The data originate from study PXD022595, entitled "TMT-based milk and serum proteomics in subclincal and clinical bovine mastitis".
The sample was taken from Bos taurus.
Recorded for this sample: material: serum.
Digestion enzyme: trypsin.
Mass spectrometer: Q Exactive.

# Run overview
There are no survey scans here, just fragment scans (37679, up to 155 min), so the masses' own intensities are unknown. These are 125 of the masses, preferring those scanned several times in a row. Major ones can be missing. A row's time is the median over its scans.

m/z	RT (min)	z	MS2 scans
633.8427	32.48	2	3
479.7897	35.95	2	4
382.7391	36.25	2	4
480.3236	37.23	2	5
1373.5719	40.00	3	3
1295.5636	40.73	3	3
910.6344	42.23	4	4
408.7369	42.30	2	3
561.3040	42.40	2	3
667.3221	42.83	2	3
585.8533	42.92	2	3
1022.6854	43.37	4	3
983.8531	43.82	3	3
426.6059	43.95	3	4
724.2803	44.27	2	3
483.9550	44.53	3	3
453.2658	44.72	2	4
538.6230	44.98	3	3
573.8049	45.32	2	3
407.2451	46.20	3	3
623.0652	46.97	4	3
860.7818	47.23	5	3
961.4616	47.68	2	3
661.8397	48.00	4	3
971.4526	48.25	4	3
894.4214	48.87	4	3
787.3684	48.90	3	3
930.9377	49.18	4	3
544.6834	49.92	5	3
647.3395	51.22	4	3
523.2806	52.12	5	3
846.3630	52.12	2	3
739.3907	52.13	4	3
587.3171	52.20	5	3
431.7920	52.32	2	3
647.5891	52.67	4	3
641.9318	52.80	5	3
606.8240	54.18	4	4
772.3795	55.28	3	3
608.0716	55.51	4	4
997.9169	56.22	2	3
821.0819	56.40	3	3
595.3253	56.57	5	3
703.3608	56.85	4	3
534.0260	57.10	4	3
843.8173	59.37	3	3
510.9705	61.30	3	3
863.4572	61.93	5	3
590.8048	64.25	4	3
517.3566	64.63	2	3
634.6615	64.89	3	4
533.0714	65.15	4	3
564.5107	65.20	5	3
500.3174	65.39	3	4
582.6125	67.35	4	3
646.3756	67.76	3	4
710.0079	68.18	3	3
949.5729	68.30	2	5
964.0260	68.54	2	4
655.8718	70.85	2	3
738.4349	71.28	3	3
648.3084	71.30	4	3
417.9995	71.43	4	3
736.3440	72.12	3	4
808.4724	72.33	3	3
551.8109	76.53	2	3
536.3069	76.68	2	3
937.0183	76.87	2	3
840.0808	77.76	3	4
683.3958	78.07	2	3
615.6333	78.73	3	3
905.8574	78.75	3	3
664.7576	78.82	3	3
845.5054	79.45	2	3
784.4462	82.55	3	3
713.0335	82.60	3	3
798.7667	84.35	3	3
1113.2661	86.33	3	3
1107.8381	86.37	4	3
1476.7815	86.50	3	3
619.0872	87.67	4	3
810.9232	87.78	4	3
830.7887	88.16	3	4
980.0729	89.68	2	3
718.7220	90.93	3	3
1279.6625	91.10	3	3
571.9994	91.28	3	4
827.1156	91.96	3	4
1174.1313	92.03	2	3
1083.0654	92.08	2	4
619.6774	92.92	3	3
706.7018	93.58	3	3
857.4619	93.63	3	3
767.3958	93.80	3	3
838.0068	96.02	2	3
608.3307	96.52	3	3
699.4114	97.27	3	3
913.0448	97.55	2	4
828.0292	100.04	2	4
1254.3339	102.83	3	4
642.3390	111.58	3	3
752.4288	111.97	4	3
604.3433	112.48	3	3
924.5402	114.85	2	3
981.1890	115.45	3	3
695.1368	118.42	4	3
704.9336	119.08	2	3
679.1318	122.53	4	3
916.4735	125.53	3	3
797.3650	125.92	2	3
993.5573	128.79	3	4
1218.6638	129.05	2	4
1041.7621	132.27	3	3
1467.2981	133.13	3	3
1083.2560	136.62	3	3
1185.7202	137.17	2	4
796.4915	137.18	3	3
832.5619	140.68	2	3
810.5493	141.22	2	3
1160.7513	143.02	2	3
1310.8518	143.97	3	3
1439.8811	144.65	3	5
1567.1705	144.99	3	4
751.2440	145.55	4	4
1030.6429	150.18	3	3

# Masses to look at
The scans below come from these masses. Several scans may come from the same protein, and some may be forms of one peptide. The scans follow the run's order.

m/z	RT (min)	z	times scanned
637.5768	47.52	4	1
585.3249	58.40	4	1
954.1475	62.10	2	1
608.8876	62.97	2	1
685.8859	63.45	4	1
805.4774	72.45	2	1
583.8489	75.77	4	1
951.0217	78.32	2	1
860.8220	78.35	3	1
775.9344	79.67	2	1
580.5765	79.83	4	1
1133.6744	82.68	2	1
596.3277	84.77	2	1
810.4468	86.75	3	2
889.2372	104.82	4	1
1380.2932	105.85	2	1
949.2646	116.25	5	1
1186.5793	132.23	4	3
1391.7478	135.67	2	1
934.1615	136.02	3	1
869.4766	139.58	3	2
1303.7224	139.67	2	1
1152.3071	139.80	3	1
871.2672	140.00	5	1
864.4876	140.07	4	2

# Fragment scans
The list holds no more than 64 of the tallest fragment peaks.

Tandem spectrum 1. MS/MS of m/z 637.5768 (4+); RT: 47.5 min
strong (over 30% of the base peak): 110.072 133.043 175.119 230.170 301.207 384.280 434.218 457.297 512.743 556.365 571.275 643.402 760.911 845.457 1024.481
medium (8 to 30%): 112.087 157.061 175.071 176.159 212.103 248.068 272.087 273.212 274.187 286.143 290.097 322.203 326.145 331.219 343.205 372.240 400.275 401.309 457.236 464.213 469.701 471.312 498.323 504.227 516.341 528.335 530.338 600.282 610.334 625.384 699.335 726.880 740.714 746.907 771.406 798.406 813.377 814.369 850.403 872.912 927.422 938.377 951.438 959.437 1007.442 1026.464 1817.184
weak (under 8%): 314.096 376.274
Rank 1: [TMT6plex]-AVGVSIDC[Carbamidomethyl]SK[TMT6plex]C[Carbamidomethyl]HNQPC[Carbamidomethyl]VR as its M+2 isotope [fair, 80%] / [TMT6plex]-AVGVSIDC[Carbamidomethyl]SK[TMT6plex]C[Carbamidomethyl]HN[Deamidated]QPC[Carbamidomethyl]VR as its M+1 isotope [speculative, 5%]
A deamidated peptide is hard to tell from a heavier isotope of the unmodified one.
Peaks accounted for, assuming the first: imm H at 110.072, imm R-NH3 at 112.087, imm C(cam) at 133.043, y1 at 175.119, tag ion at 230.170, a1 at 273.212, y2 at 274.187, b1 at 301.207, b2 at 400.275, y3 at 434.218, b3 at 457.297, b4 at 556.365, b5-H2O at 625.384, b5 at 643.402

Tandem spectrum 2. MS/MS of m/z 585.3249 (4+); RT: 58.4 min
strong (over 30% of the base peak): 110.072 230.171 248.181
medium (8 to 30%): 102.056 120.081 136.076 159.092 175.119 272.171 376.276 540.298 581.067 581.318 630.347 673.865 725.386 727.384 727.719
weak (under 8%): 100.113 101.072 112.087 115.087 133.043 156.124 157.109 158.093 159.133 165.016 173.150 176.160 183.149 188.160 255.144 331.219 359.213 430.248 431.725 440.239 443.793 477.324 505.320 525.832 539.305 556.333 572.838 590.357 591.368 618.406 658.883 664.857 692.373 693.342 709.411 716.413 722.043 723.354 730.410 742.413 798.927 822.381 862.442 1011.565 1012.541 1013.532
Rank 1: [TMT6plex]-EAVK[TMT6plex]EEDSIHWQRPR [firm, 99%]
Peaks accounted for: imm Q at 101.072, imm E at 102.056, imm H at 110.072, imm R-NH3 at 112.087, y1-H2O at 157.109, y1-NH3 at 158.093, imm W at 159.092, y1 at 175.119, tag ion at 230.171, y2-NH3 at 255.144, y2 at 272.171, a1 at 331.219, b1 at 359.213, b2 at 430.248, y6-NH3 2+ at 431.725, y6 2+ at 440.239, b4 2+ at 443.793, y4-NH3 at 539.305, y8 2+ at 540.298, y4 at 556.333, b6 2+ at 572.838, precursor-NH3 4+ at 581.067, precursor-NH3 4+ iso1 at 581.318, b7 2+ at 630.347, b8-H2O 2+ at 664.857, b8 2+ at 673.865, y5-NH3 at 725.386, b9 2+ at 730.410, y5 at 742.413, b10 2+ at 798.927, y6-NH3 at 862.442

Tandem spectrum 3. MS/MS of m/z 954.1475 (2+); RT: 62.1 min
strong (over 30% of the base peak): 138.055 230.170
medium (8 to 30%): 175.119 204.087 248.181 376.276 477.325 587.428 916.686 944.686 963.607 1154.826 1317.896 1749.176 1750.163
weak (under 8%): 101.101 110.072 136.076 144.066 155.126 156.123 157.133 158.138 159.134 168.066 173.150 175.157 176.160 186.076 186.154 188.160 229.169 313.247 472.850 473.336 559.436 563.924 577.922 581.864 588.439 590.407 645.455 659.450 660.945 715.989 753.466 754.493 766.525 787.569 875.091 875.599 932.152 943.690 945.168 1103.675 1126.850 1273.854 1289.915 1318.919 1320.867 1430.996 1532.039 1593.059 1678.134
Rank 1: [TMT6plex]-K[TMT6plex]K[TMT6plex]PIYITK[TMT6plex] [firm, 99%]
Peaks accounted for: imm Y at 136.076, tag ion at 230.170, y1 at 376.276, y2 at 477.325, a1 at 559.436, b4 2+ at 577.922, b1 at 587.428, y3 at 590.407, b5 2+ at 659.450, y7 2+ at 660.945, b6 2+ at 715.989, y4 at 753.466, b7 2+ at 766.525, a2 at 916.686, b2 at 944.686, y6 at 963.607, b4 at 1154.826, b5 at 1317.896, y7 at 1320.867, b6 at 1430.996, b7 at 1532.039

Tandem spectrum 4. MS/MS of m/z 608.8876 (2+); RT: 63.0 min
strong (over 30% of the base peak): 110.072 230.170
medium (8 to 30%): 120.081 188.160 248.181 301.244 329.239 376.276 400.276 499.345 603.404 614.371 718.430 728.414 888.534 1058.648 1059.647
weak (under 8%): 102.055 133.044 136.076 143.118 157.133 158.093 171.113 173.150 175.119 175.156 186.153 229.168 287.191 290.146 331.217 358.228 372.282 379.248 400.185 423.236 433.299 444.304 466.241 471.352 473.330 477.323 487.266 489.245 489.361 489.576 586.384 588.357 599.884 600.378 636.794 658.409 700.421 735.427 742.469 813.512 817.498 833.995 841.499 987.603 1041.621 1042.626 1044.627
Rank 1: [TMT6plex]-VAVDNIK[TMT6plex] [firm, 99%]
Peaks accounted for: tag ion at 230.170, a1 at 301.244, b1 at 329.239, a2 at 372.282, y1 at 376.276, internal AVDN at 400.185, b2 at 400.276, a3 at 471.352, y2 at 489.361, b3 at 499.345, precursor-H2O 2+ at 599.884, precursor-NH3 2+ at 600.378, y3 at 603.404, b4 at 614.371, y4-H2O at 700.421, y4 at 718.430, b5 at 728.414, y5 at 817.498, b6 at 841.499, y6 at 888.534

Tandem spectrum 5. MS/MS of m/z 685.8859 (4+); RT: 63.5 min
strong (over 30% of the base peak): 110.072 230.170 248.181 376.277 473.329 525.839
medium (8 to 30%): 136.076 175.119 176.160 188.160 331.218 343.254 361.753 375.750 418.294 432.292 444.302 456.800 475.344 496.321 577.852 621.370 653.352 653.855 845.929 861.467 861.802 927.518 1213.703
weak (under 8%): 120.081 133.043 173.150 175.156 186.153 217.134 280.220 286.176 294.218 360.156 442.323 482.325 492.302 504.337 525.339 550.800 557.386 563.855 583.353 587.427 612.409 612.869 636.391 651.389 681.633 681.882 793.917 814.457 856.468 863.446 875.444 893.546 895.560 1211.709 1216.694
Rank 1: [TMT6plex]-K[TMT6plex]YLQYSSSC[Carbamidomethyl]N[Deamidated]GK[TMT6plex]YPK[TMT6plex] [firm, 99%]
Peaks accounted for: imm C(cam) at 133.043, imm Y at 136.076, tag ion at 230.170, b1 2+ at 294.218, b2 2+ at 375.750, y1 at 376.277, b3 2+ at 432.292, y2 at 473.329, b4 2+ at 496.321, y5 2+ at 525.839, b5 2+ at 577.852, y6 2+ at 583.353, b1 at 587.427, b6 2+ at 621.370, y3 at 636.391, precursor-NH3 4+ at 681.633, precursor-NH3 4+ iso1 at 681.882, y10 2+ at 793.917, b10 2+ at 845.929, y11 2+ at 875.444

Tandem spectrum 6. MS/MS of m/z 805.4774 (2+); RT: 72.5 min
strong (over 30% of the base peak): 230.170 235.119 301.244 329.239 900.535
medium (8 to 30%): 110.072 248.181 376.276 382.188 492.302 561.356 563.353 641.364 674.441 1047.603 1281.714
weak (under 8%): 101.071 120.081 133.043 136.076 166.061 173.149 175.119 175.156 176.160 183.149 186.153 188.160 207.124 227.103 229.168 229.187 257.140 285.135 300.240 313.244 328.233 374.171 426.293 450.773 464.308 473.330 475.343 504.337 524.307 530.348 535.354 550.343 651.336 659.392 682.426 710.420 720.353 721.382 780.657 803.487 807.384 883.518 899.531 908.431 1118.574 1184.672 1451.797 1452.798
Rank 1: [TMT6plex]-VPHFPEIGQK[TMT6plex] [firm, 99%]
Peaks accounted for: imm Q at 101.071, imm H at 110.072, imm F at 120.081, internal PH-CO at 207.124, internal PE at 227.103, tag ion at 230.170, internal PH at 235.119, internal HF-CO at 257.140, internal HF at 285.135, a1 at 301.244, b1 at 329.239, internal FPE at 374.171, y1 at 376.276, internal PHF at 382.188, b2 at 426.293, y6 2+ at 450.773, y2 at 504.337, y7 2+ at 524.307, a3 at 535.354, y3 at 561.356, b3 at 563.353, y9 2+ at 641.364, y4 at 674.441, a4 at 682.426, b4 at 710.420, y5 at 803.487, y6-NH3 at 883.518, y6 at 900.535, y7 at 1047.603, y8 at 1184.672, y9 at 1281.714

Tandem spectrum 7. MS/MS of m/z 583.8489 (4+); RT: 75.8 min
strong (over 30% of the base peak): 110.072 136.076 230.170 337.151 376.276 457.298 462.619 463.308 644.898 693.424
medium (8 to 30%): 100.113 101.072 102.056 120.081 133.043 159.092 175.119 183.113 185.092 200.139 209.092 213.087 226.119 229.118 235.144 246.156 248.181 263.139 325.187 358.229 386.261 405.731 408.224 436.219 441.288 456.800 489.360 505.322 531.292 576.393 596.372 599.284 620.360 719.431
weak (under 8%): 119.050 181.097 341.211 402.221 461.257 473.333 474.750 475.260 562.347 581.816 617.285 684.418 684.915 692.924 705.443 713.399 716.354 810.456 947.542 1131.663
Rank 1: [TMT6plex]-QVYVLDPPK[TMT6plex]EELSK[TMT6plex] [firm, 99%]
Peaks accounted for: imm Q at 101.072, imm E at 102.056, imm Y at 136.076, internal DP-CO at 185.092, internal DP at 213.087, internal LD at 229.118, tag ion at 230.170, internal VY-CO at 235.144, internal VY at 263.139, b1 at 358.229, y1 at 376.276, b2 at 457.298, y8 3+ at 462.619, y2 at 463.308, y3 at 576.393, y6 2+ at 596.372, b3 at 620.360, y7 2+ at 644.898, y8-H2O 2+ at 684.418, y8-NH3 2+ at 684.915, y8 2+ at 693.424, y4 at 705.443, internal PK[TMT6plex]EE at 713.399, b4 at 719.431, internal PPK[TMT6plex]EE at 810.456, b6 at 947.542

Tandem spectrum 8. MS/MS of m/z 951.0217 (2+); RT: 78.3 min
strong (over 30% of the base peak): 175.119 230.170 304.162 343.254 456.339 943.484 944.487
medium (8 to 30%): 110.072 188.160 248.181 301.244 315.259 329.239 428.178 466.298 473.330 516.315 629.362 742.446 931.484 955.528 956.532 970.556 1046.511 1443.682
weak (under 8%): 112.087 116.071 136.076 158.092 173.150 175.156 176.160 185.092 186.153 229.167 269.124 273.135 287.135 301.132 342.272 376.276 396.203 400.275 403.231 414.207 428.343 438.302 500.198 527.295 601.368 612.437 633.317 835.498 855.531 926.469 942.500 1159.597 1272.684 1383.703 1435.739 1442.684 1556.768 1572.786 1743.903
Rank 1: [TMT6plex]-VHYILN[Deamidated]GQILTDER [firm, 99%]
Peaks accounted for: imm H at 110.072, imm R-NH3 at 112.087, imm Y at 136.076, y1-NH3 at 158.092, y1 at 175.119, tag ion at 230.170, y2-NH3 at 287.135, a1 at 301.244, y2 at 304.162, b1 at 329.239, a2 at 438.302, b2 at 466.298, internal HYIL at 527.295, a3 at 601.368, b3 at 629.362, y5 at 633.317, b4 at 742.446, b5 at 855.531, y8 at 931.484, precursor-NH3 2+ at 942.500, b6 at 970.556, y9 at 1046.511, y10 at 1159.597, y11 at 1272.684, y12 at 1435.739

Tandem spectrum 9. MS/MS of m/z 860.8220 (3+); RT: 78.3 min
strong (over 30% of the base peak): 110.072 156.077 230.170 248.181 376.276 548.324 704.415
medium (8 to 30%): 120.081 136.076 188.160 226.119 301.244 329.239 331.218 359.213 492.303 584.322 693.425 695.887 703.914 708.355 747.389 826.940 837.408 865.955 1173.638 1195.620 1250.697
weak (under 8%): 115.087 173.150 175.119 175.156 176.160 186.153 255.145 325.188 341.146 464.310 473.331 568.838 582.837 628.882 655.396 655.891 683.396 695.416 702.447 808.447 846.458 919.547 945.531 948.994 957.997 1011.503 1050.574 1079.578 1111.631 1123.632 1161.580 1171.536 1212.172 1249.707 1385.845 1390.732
Rank 1: [TMT6plex]-EPQVYVLDPPK[TMT6plex]EELSK[TMT6plex] plus a sodium ion in place of a proton (+21.982 Da), site not determined [tentative, 40%]
Peaks accounted for: imm Y at 136.076, tag ion at 230.170, a1 at 331.218, b1 at 359.213, y1 at 376.276, b3 at 584.322, a4 at 655.396, b4 at 683.396, y8 2+ at 693.425, b5 at 846.458, b6 at 945.531, b14-H2O 2+ at 1050.574, y15 2+ at 1111.631, b8 at 1195.620, y8 at 1385.845

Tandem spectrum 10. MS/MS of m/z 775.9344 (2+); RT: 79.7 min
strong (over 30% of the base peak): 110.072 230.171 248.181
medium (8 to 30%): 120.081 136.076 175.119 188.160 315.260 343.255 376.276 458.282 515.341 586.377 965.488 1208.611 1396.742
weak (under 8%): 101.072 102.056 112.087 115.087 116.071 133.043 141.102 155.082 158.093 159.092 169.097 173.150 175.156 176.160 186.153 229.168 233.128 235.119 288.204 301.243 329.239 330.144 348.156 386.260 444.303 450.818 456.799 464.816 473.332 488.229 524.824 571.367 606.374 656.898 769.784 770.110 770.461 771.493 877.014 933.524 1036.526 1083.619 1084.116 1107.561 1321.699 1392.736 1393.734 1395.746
Rank 1: [TMT6plex]-ITAAPYSLC[Carbamidomethyl]GLR [firm, 99%]
Peaks accounted for: imm R-NH3 at 112.087, imm C(cam) at 133.043, imm Y at 136.076, y1-NH3 at 158.093, y1 at 175.119, tag ion at 230.171, y2 at 288.204, a1 at 315.260, internal PYS-H2O at 330.144, b1 at 343.255, internal PYS at 348.156, b2 at 444.303, y4-NH3 at 488.229, b3 at 515.341, b4 at 586.377, b7 at 933.524, y8 at 965.488, y9 at 1036.526, y10 at 1107.561, y11 at 1208.611

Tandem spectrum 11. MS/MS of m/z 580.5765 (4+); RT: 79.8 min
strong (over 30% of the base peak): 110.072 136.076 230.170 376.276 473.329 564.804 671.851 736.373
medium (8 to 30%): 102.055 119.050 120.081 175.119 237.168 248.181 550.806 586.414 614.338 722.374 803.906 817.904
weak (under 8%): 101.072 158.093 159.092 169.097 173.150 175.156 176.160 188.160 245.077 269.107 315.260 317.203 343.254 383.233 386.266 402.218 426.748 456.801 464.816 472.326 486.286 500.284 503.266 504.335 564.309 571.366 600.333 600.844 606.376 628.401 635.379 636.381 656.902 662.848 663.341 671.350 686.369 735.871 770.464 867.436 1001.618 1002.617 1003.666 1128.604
Rank 1: [TMT6plex]-RIEHSFEVDEYVLPK[TMT6plex] [firm, 99%]
Peaks accounted for: imm E at 102.055, imm H at 110.072, imm F at 120.081, imm Y at 136.076, tag ion at 230.170, y2 2+ at 237.168, internal DE at 245.077, y1 at 376.276, b4 2+ at 383.233, b5 2+ at 426.748, y2 at 473.329, b6 2+ at 500.284, b7 2+ at 564.804, y3 at 586.414, b8 2+ at 614.338, b3 at 628.401, b9-H2O 2+ at 662.848, b9-NH3 2+ at 663.341, b9 2+ at 671.851, b10 2+ at 736.373, b11 2+ at 817.904, b12 2+ at 867.436, b7 at 1128.604

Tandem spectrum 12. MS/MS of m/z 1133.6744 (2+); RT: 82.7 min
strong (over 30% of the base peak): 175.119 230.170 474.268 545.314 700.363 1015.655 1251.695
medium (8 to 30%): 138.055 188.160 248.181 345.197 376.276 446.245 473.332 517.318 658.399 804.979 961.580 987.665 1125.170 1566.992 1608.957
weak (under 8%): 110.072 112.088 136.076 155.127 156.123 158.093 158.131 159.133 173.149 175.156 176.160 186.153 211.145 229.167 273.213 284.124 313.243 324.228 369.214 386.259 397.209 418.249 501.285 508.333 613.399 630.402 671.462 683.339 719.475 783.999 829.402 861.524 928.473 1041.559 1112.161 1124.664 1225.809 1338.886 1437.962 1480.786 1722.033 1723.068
Rank 1: [TMT6plex]-DTVIK[TMT6plex]PLLVEPEGIER [firm, 99%]
Peaks accounted for: imm R-NH3 at 112.088, y1-NH3 at 158.093, y1 at 175.119, internal PL at 211.145, tag ion at 230.170, internal PEG at 284.124, internal PLL at 324.228, b1 at 345.197, internal PEGI at 397.209, a2 at 418.249, b2 at 446.245, y4 at 474.268, a3 at 517.318, b3 at 545.314, a4 at 630.402, b4 at 658.399, internal TVIK[TMT6plex] at 671.462, y6-NH3 at 683.339, y6 at 700.363, b9 2+ at 719.475, b10 2+ at 783.999, y12 2+ at 804.979, y7 at 829.402, y13 2+ at 861.524, y8 at 928.473, y15 2+ at 961.580, a5 at 987.665, b5 at 1015.655, y9 at 1041.559, precursor-H2O 2+ at 1124.664, precursor-NH3 2+ at 1125.170, y11 at 1251.695, b8 at 1338.886, b10 at 1566.992, y12 at 1608.957, y13 at 1722.033

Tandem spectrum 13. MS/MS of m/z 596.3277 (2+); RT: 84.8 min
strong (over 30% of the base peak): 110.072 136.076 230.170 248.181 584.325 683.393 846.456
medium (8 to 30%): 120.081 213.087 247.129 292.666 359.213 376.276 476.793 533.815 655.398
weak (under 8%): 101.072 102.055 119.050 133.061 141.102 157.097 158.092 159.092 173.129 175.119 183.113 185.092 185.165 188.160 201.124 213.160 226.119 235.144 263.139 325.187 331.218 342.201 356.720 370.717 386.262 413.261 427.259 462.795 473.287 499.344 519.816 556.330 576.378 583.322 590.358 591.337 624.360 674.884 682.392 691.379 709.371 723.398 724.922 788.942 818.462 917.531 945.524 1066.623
Rank 1: [TMT6plex]-EPQVYVLD [good, 95%]
Peaks accounted for: imm Q at 101.072, imm E at 102.055, imm Y at 136.076, internal VL-CO at 185.165, internal VL at 213.160, internal PQ at 226.119, tag ion at 230.170, internal VY-CO at 235.144, y2 at 247.129, internal VY at 263.139, internal PQV at 325.187, a1 at 331.218, b1 at 359.213, a3 at 556.330, b3 at 584.325, a4 at 655.398, b4 at 683.393, a5 at 818.462, b5 at 846.456, a6 at 917.531, b6 at 945.524

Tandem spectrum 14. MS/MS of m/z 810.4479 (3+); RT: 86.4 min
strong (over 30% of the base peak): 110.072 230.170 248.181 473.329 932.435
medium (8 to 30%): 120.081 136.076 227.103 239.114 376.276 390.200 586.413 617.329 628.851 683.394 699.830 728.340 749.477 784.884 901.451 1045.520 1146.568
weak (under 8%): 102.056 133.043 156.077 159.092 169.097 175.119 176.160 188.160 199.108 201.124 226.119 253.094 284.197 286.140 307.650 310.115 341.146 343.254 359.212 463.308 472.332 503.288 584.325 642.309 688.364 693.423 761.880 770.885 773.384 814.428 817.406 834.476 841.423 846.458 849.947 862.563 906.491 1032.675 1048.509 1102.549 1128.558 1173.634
Rank 1: [TMT6plex]-C[Carbamidomethyl]INAEDITHNGIIYIPK[TMT6plex] [firm, 99%]
Peaks accounted for: imm E at 102.056, imm H at 110.072, imm C(cam) at 133.043, imm Y at 136.076, tag ion at 230.170, internal TH at 239.114, internal GII at 284.197, y1 at 376.276, b1 at 390.200, y2 at 473.329, b2 at 503.288, y3 at 586.413, b3 at 617.329, b4 at 688.364, y4 at 749.477, b5 at 817.406, y5 at 862.563, b6 at 932.435, y7 at 1032.675, b7 at 1045.520, b8-H2O at 1128.558, b8 at 1146.568

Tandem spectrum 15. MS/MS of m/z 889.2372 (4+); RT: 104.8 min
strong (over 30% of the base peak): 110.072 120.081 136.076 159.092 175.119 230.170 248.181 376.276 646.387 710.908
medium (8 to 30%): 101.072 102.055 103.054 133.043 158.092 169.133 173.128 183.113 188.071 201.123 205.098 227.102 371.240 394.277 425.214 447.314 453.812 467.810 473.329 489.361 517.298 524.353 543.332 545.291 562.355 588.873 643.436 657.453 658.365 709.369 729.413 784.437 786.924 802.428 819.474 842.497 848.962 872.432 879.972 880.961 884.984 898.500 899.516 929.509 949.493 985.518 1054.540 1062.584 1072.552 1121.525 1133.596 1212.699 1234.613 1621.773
Rank 1: [TMT6plex]-K[TMT6plex]ISFLEDEFEVSVC[Carbamidomethyl]SLYTYGK[TMT6plex]PVR [firm, 99%]
Peaks accounted for: imm E at 102.055, imm F at 120.081, imm C(cam) at 133.043, imm Y at 136.076, y1-NH3 at 158.092, y1 at 175.119, tag ion at 230.170, y3 at 371.240, b3 2+ at 394.277, b4 2+ at 467.810, b5 2+ at 524.353, b6 2+ at 588.873, b7 2+ at 646.387, b8 2+ at 710.908, b9 2+ at 784.437, y11 2+ at 786.924, b10 2+ at 848.962, y13 2+ at 879.972, precursor-NH3 4+ at 884.984, b11 2+ at 898.500, y14 2+ at 929.509, y15-NH3 2+ at 985.518, y8 at 1212.699

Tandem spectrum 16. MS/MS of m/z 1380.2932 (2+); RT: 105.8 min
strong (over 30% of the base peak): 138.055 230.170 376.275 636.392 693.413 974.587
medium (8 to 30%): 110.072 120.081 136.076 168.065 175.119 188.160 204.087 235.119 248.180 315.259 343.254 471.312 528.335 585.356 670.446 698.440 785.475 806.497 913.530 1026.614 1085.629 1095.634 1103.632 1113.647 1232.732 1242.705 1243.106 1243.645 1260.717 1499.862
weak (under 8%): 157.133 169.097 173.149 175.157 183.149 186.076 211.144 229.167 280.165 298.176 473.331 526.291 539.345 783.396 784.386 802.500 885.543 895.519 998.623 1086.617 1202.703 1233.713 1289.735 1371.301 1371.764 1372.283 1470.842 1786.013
Rank 1: [TMT6plex]-LQGGLSQLSFPLSVEPALGPYK[TMT6plex] [firm, 99%]
Peaks accounted for: imm F at 120.081, imm Y at 136.076, internal PA at 169.097, internal PL-CO at 183.149, internal PL at 211.144, tag ion at 230.170, internal PLS-H2O at 280.165, internal PLS at 298.176, a1 at 315.259, b1 at 343.254, y1 at 376.275, b2 at 471.312, b3 at 528.335, b4 at 585.356, y3 at 636.392, a5 at 670.446, y4 at 693.413, b5 at 698.440, b6 at 785.475, y5 at 806.497, b7-H2O at 895.519, b7 at 913.530, y7 at 974.587, a8 at 998.623, b8 at 1026.614, y8-H2O at 1085.629, b9-H2O at 1095.634, y8 at 1103.632, b9 at 1113.647, y9 at 1202.703, b10-H2O at 1242.705, b10 at 1260.717, y10 at 1289.735, b12 at 1470.842, y12 at 1499.862

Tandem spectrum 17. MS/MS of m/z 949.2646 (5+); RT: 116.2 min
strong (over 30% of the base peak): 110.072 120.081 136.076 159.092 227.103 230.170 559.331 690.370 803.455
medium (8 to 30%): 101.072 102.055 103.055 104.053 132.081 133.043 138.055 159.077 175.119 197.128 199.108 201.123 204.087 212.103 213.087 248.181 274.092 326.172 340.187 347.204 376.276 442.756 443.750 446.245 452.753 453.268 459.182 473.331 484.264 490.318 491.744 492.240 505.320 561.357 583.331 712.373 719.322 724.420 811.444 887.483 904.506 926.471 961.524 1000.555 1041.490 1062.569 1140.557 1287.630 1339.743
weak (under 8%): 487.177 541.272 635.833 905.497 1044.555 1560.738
Rank 1: [TMT6plex]-DTLMITGTPEVTC[Carbamidomethyl]VVVNVGHDNPEVQFSWFVDDVEVHTAR [good, 90%]
Peaks accounted for: imm Q at 101.072, imm E at 102.055, imm M at 104.053, imm H at 110.072, imm F at 120.081, imm C(cam) at 133.043, internal TG at 159.077, imm W at 159.092, y1 at 175.119, internal TP at 199.108, internal VT at 201.123, internal NP at 212.103, internal PE at 227.103, tag ion at 230.170, internal PEV at 326.172, y3 at 347.204, b2 at 446.245, y4 at 484.264, b3 at 559.331, y5 at 583.331, b4 at 690.370, y6 at 712.373, b5 at 803.455, y7 at 811.444, b6 at 904.506, y8 at 926.471, b7 at 961.524, y9 at 1041.490, b8-H2O at 1044.555, b8 at 1062.569, y10 at 1140.557, y11 at 1287.630, y13 at 1560.738

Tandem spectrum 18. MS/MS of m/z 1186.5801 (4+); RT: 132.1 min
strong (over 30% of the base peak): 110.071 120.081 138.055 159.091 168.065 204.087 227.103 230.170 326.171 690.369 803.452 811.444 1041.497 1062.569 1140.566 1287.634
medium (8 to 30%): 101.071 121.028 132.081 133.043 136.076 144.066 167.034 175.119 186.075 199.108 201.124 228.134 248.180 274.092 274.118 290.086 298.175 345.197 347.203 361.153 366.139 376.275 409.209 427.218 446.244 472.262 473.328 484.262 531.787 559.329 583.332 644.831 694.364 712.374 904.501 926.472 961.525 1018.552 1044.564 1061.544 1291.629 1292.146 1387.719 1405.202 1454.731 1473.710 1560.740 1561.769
Rank 1: [TMT6plex]-DTLMITGTPEVTC[Carbamidomethyl]VVVN[Deamidated]VGHDNPEVQFSWFVDDVEVHTAR [tentative, 40%] / [TMT6plex]-DTLMITGTPEVTC[Carbamidomethyl]VVVNVGHDN[Deamidated]PEVQFSWFVDDVEVHTAR [speculative, 25%] / [TMT6plex]-DTLMITGTPEVTC[Carbamidomethyl]VVVNVGHDNPEVQFSWFVDDVEVHTAR as its M+1 isotope [speculative, 20%]
Peaks accounted for, assuming the first: imm Q at 101.071, imm H at 110.071, imm F at 120.081, imm C(cam) at 133.043, imm W at 159.091, y1 at 175.119, internal TP at 199.108, internal VT at 201.124, internal PE at 227.103, internal VQ at 228.134, tag ion at 230.170, internal SW at 274.118, internal PEV at 326.171, b1 at 345.197, y3 at 347.203, internal VTC[Carbamidomethyl] at 361.153, internal TPEV at 427.218, b2 at 446.244, y4 at 484.262, b3 at 559.329, y5 at 583.332, b4 at 690.369, y6-H2O at 694.364, y6 at 712.374, b5 at 803.452, y7 at 811.444, b6 at 904.501, y8 at 926.472, b7 at 961.525, y9 at 1041.497, b8-H2O at 1044.564, b8 at 1062.569, y10 at 1140.566, y11 at 1287.634, b22 2+ at 1292.146, b25 2+ at 1454.731, y12 at 1473.710, y13 at 1560.740

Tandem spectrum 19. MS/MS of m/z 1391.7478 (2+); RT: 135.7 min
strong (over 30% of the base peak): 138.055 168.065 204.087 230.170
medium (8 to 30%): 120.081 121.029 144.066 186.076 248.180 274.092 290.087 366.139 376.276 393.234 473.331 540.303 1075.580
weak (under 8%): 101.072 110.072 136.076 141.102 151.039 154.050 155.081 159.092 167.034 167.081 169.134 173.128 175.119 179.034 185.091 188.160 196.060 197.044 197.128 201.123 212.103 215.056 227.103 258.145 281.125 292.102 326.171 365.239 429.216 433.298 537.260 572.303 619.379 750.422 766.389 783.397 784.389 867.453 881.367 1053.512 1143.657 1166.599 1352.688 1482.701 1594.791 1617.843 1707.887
Rank 1: [TMT6plex]-YFPETWIWELIPLDMWGK[TMT6plex] [good, 90%]
Peaks accounted for: imm F at 120.081, imm Y at 136.076, imm W at 159.092, tag ion at 230.170, internal PLD at 326.171, a1 at 365.239, y1 at 376.276, b1 at 393.234, internal IWE at 429.216, y2 at 433.298, b2 at 540.303, y3 at 619.379, y4 at 750.422, b4 at 766.389, b5 at 867.453, b6 at 1053.512, y7 at 1075.580, b7 at 1166.599, b8 at 1352.688, b10 at 1594.791, b11 at 1707.887

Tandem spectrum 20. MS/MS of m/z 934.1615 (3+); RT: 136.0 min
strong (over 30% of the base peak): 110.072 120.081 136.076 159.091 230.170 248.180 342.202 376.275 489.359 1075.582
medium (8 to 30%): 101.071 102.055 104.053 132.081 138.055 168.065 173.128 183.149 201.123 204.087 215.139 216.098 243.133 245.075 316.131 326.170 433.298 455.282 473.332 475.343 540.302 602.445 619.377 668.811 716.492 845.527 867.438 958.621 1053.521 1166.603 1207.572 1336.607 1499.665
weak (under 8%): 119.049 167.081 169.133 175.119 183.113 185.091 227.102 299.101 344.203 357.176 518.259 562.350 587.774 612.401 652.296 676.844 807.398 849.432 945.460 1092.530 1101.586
Rank 1: [TMT6plex]-YFPETWIWELIPLDM[Oxidation]WGK[TMT6plex] as its M+2 isotope [tentative, 60%] / [TMT6plex]-YFPETWIW[Oxidation]ELIPLDMWGK[TMT6plex] as its M+2 isotope [speculative, 20%]
Same sequence; the site is what is uncertain.
Peaks accounted for, assuming the first: imm E at 102.055, imm M at 104.053, imm F at 120.081, imm Y at 136.076, imm W at 159.091, tag ion at 230.170, internal PLD at 326.170, y1 at 376.275, y2 at 433.298, b2 at 540.302, y3 at 619.377, b5-H2O at 849.432, b5 at 867.438, b6 at 1053.521, b7 at 1166.603

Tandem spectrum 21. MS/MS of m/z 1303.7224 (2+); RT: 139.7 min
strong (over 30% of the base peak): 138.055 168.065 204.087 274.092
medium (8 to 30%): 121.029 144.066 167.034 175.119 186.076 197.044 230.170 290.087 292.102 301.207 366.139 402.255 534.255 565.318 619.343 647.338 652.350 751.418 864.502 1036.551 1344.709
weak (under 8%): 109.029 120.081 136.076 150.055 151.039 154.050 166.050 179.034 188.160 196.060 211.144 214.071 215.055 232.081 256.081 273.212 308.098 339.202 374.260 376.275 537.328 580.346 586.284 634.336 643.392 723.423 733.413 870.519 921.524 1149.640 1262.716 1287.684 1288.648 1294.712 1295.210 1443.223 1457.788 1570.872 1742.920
Rank 1: [TMT6plex]-ATYSVLGDILGSAMQNLQNLLR [good, 90%]
Peaks accounted for: imm Y at 136.076, y1 at 175.119, tag ion at 230.170, a1 at 273.212, b1 at 301.207, a2 at 374.260, b2 at 402.255, a3 at 537.328, b3 at 565.318, b4-H2O at 634.336, y5 at 643.392, b4 at 652.350, a5 at 723.423, b5-H2O at 733.413, b5 at 751.418, b6 at 864.502, y7 at 870.519, b7 at 921.524, b8 at 1036.551, b9 at 1149.640, b10 at 1262.716, y11 at 1287.684, precursor-H2O 2+ at 1294.712, precursor-H2O 2+ iso1 at 1295.210, y12 at 1344.709, y13 at 1457.788, y14 at 1570.872, y16 at 1742.920

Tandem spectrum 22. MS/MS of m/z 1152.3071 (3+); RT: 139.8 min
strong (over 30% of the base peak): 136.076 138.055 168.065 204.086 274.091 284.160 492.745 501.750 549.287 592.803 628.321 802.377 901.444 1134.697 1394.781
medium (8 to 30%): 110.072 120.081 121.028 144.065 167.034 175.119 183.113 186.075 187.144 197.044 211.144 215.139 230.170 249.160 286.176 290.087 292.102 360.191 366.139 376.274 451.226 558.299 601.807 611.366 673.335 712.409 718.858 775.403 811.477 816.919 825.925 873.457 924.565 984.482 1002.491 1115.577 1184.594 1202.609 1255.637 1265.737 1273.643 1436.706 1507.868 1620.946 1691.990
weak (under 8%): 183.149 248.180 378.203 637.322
Rank 1: [TMT6plex]-GGVDDEVTLSAYITIALLEMPLLVTHSIVR [firm, 99%]
Peaks accounted for: imm H at 110.072, imm Y at 136.076, y1 at 175.119, tag ion at 230.170, internal TIA at 286.176, internal YIT-H2O at 360.191, internal YIT at 378.203, y5 at 611.366, b5 at 673.335, y6 at 712.409, b6 at 802.377, y7 at 811.477, b7 at 901.444, y8 at 924.565, b8-H2O at 984.482, b8 at 1002.491, b9 at 1115.577, y10 at 1134.697, b10-H2O at 1184.594, b10 at 1202.609, b11-H2O at 1255.637, y11 at 1265.737, b11 at 1273.643, y12 at 1394.781, b12 at 1436.706, y13 at 1507.868, y14 at 1620.946, y15 at 1691.990

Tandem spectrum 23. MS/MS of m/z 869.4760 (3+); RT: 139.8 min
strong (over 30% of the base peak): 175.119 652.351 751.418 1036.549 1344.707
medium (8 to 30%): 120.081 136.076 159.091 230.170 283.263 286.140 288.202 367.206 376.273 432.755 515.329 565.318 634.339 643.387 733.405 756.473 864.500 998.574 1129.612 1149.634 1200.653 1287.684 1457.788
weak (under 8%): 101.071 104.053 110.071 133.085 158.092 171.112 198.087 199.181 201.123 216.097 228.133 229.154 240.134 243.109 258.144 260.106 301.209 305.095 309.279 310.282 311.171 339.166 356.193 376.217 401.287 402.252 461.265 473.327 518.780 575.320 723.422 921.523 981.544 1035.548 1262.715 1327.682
The same neutral mass as scan 21, at another charge and at about the same time. Shared peaks include that scan's b8, b9, b10, y1, y5, y11, y12 and y13.
Rank 1: [TMT6plex]-ATYSVLGDILGSAMQNLQNLLR [firm, 99%]
Peaks accounted for: imm Q at 101.071, imm M at 104.053, imm Y at 136.076, y1-NH3 at 158.092, internal LG at 171.112, y1 at 175.119, internal GSA-H2O at 198.087, internal GSA at 216.097, internal NL at 228.133, tag ion at 230.170, internal LGS-H2O at 240.134, internal QN at 243.109, internal LGS at 258.144, internal MQ at 260.106, internal LGD at 286.140, y2 at 288.202, b1 at 301.209, internal QNL at 356.193, y3 at 401.287, b2 at 402.252, y4 at 515.329, b3 at 565.318, b4-H2O at 634.339, y5 at 643.387, b4 at 652.351, a5 at 723.422, b5-H2O at 733.405, b5 at 751.418, y6 at 756.473, b6 at 864.500, b7 at 921.523, y8-NH3 at 981.544, y8 at 998.574, b8 at 1036.549, y9 at 1129.612, b9 at 1149.634, y10 at 1200.653, b10 at 1262.715, y11 at 1287.684, y12-NH3 at 1327.682, y12 at 1344.707, y13 at 1457.788

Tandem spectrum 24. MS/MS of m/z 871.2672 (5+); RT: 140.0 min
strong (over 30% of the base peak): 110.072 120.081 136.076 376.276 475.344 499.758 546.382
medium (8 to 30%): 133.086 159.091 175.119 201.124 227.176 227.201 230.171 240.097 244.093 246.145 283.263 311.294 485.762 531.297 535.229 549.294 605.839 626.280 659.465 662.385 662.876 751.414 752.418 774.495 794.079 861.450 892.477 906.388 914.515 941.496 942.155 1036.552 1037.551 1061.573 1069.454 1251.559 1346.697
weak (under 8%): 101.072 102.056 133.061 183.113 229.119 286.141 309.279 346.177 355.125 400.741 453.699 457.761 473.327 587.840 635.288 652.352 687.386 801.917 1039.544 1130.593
Rank 1: [TMT6plex]-TEVSTNHVLIYFEELTHHILSFFFSVEQDIAVK[TMT6plex] as its M+1 isotope [good, 85%]
Peaks accounted for: imm Q at 101.072, imm E at 102.056, imm H at 110.072, imm F at 120.081, imm Y at 136.076, internal LS-H2O at 183.113, internal LS at 201.124, internal LI at 227.176, internal EV at 229.119, tag ion at 230.171, internal QD at 244.093, y1 at 376.276, y2 at 475.344, b7 2+ at 499.758, y3 at 546.382, b8 2+ at 549.294, b9 2+ at 605.839, y4 at 659.465, b10 2+ at 662.385, y5 at 774.495, b18 3+ at 794.079, b6 at 861.450

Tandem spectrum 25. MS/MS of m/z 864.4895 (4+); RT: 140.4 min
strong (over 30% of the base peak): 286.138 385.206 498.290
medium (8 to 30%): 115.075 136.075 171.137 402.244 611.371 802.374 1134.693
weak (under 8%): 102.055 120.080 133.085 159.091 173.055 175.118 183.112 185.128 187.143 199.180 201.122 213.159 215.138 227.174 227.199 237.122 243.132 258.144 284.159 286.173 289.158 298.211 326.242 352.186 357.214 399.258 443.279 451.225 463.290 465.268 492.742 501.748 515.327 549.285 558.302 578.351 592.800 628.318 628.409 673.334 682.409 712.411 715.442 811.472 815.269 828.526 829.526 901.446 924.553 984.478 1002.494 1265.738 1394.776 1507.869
Same neutral mass as scan 22, in a different charge state. Shared peaks include scan 22's y5, y6, y7, y8, y10, y11, y12 and y13.
Rank 1: [TMT6plex]-GGVDDEVTLSAYITIALLEMPLLVTHSIVR [good, 90%]
Peaks accounted for: imm E at 102.055, imm Y at 136.075, y1 at 175.118, internal TIA at 286.173, internal IAL at 298.211, internal LLV at 326.242, internal ITIA at 399.258, b3 at 443.279, b4 at 558.302, y5 at 611.371, b5 at 673.334, y6 at 712.411, b6 at 802.374, y7 at 811.472, b7 at 901.446, y8 at 924.553, b8-H2O at 984.478, b8 at 1002.494, y10 at 1134.693, y11 at 1265.738, y12 at 1394.776, y13 at 1507.869

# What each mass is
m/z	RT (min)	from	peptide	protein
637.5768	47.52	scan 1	[TMT6plex]-AVGVSIDC[Carbamidomethyl]SK[TMT6plex]C[Carbamidomethyl]HNQPC[Carbamidomethyl]VR as its M+2 isotope (uncertain)	Ig-like domain-containing protein (A0AAA9T0J6)
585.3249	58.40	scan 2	[TMT6plex]-EAVK[TMT6plex]EEDSIHWQRPR	Pregnancy zone protein (F1MJK3)
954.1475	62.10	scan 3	[TMT6plex]-K[TMT6plex]K[TMT6plex]PIYITK[TMT6plex]	Pregnancy zone protein (F1MJK3)
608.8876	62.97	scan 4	[TMT6plex]-VAVDNIK[TMT6plex]	C2
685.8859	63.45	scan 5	[TMT6plex]-K[TMT6plex]YLQYSSSC[Carbamidomethyl]N[Deamidated]GK[TMT6plex]YPK[TMT6plex]	Pregnancy zone protein (F1MJK3)
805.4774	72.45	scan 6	[TMT6plex]-VPHFPEIGQK[TMT6plex]	Pregnancy zone protein (F1MJK3)
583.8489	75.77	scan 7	[TMT6plex]-QVYVLDPPK[TMT6plex]EELSK[TMT6plex]	Ig-like domain-containing protein (A0AAA9T0J6)
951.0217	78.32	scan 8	[TMT6plex]-VHYILN[Deamidated]GQILTDER	Pregnancy zone protein (F1MJK3)
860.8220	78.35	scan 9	[TMT6plex]-EPQVYVLDPPK[TMT6plex]EELSK[TMT6plex] with a sodium ion in place of a proton (+21.982 Da) (unlocalised) (only a guess)	Ig-like domain-containing protein (A0AAA9T0J6), if the peptide is right
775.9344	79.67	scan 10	[TMT6plex]-ITAAPYSLC[Carbamidomethyl]GLR	Pregnancy zone protein (F1MJK3)
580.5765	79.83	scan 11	[TMT6plex]-RIEHSFEVDEYVLPK[TMT6plex]	Pregnancy zone protein (F1MJK3)
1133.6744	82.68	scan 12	[TMT6plex]-DTVIK[TMT6plex]PLLVEPEGIER	Pregnancy zone protein (F1MJK3)
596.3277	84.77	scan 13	[TMT6plex]-EPQVYVLD	Ig-like domain-containing protein (A0AAA9T0J6)
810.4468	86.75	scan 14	[TMT6plex]-C[Carbamidomethyl]INAEDITHNGIIYIPK[TMT6plex]	Pregnancy zone protein (F1MJK3)
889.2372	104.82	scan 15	[TMT6plex]-K[TMT6plex]ISFLEDEFEVSVC[Carbamidomethyl]SLYTYGK[TMT6plex]PVR	Pregnancy zone protein (F1MJK3)
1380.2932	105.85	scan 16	[TMT6plex]-LQGGLSQLSFPLSVEPALGPYK[TMT6plex]	Pregnancy zone protein (F1MJK3)
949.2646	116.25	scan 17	[TMT6plex]-DTLMITGTPEVTC[Carbamidomethyl]VVVNVGHDNPEVQFSWFVDDVEVHTAR	Ig-like domain-containing protein (A0AAA9T0J6)
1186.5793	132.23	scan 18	[TMT6plex]-DTLMITGTPEVTC[Carbamidomethyl]VVVN[Deamidated]VGHDNPEVQFSWFVDDVEVHTAR (modification uncertain)	Ig-like domain-containing protein (A0AAA9T0J6)
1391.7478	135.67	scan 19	[TMT6plex]-YFPETWIWELIPLDMWGK[TMT6plex]	Pregnancy zone protein (F1MJK3)
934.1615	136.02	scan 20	[TMT6plex]-YFPETWIWELIPLDM[Oxidation]WGK[TMT6plex] as its M+2 isotope (uncertain)	Pregnancy zone protein (F1MJK3), if the peptide is right
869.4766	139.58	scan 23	[TMT6plex]-ATYSVLGDILGSAMQNLQNLLR	Pregnancy zone protein (F1MJK3)
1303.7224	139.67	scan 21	[TMT6plex]-ATYSVLGDILGSAMQNLQNLLR	Pregnancy zone protein (F1MJK3)
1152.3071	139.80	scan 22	[TMT6plex]-GGVDDEVTLSAYITIALLEMPLLVTHSIVR	Pregnancy zone protein (F1MJK3)
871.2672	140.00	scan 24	[TMT6plex]-TEVSTNHVLIYFEELTHHILSFFFSVEQDIAVK[TMT6plex] as its M+1 isotope	Pregnancy zone protein (F1MJK3)
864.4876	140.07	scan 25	[TMT6plex]-GGVDDEVTLSAYITIALLEMPLLVTHSIVR	Pregnancy zone protein (F1MJK3)

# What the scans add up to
- Scans 1, 7, 13, 17 and 18: 4 peptides of Ig-like domain-containing protein (A0AAA9T0J6). These scans cover residues 64-81, 94-133 and 190-205 of its 364 residues. Scan 9 may belong here too.
- Scans 2, 3, 5, 6, 8, 10, 11, 12, 14, 15, 16, 19, 21, 22, 23, 24 and 25: 15 peptides of Pregnancy zone protein (LOC506828, F1MJK3). These scans cover residues 112-119, 178-199, 209-223, 233-256, 266-280, 474-487, 583-594, 639-655, 749-766, 902-927, 961-982, 1108-1137, 1187-1201 and 1423-1455 of its 1491 residues. Scan 20 may belong here too.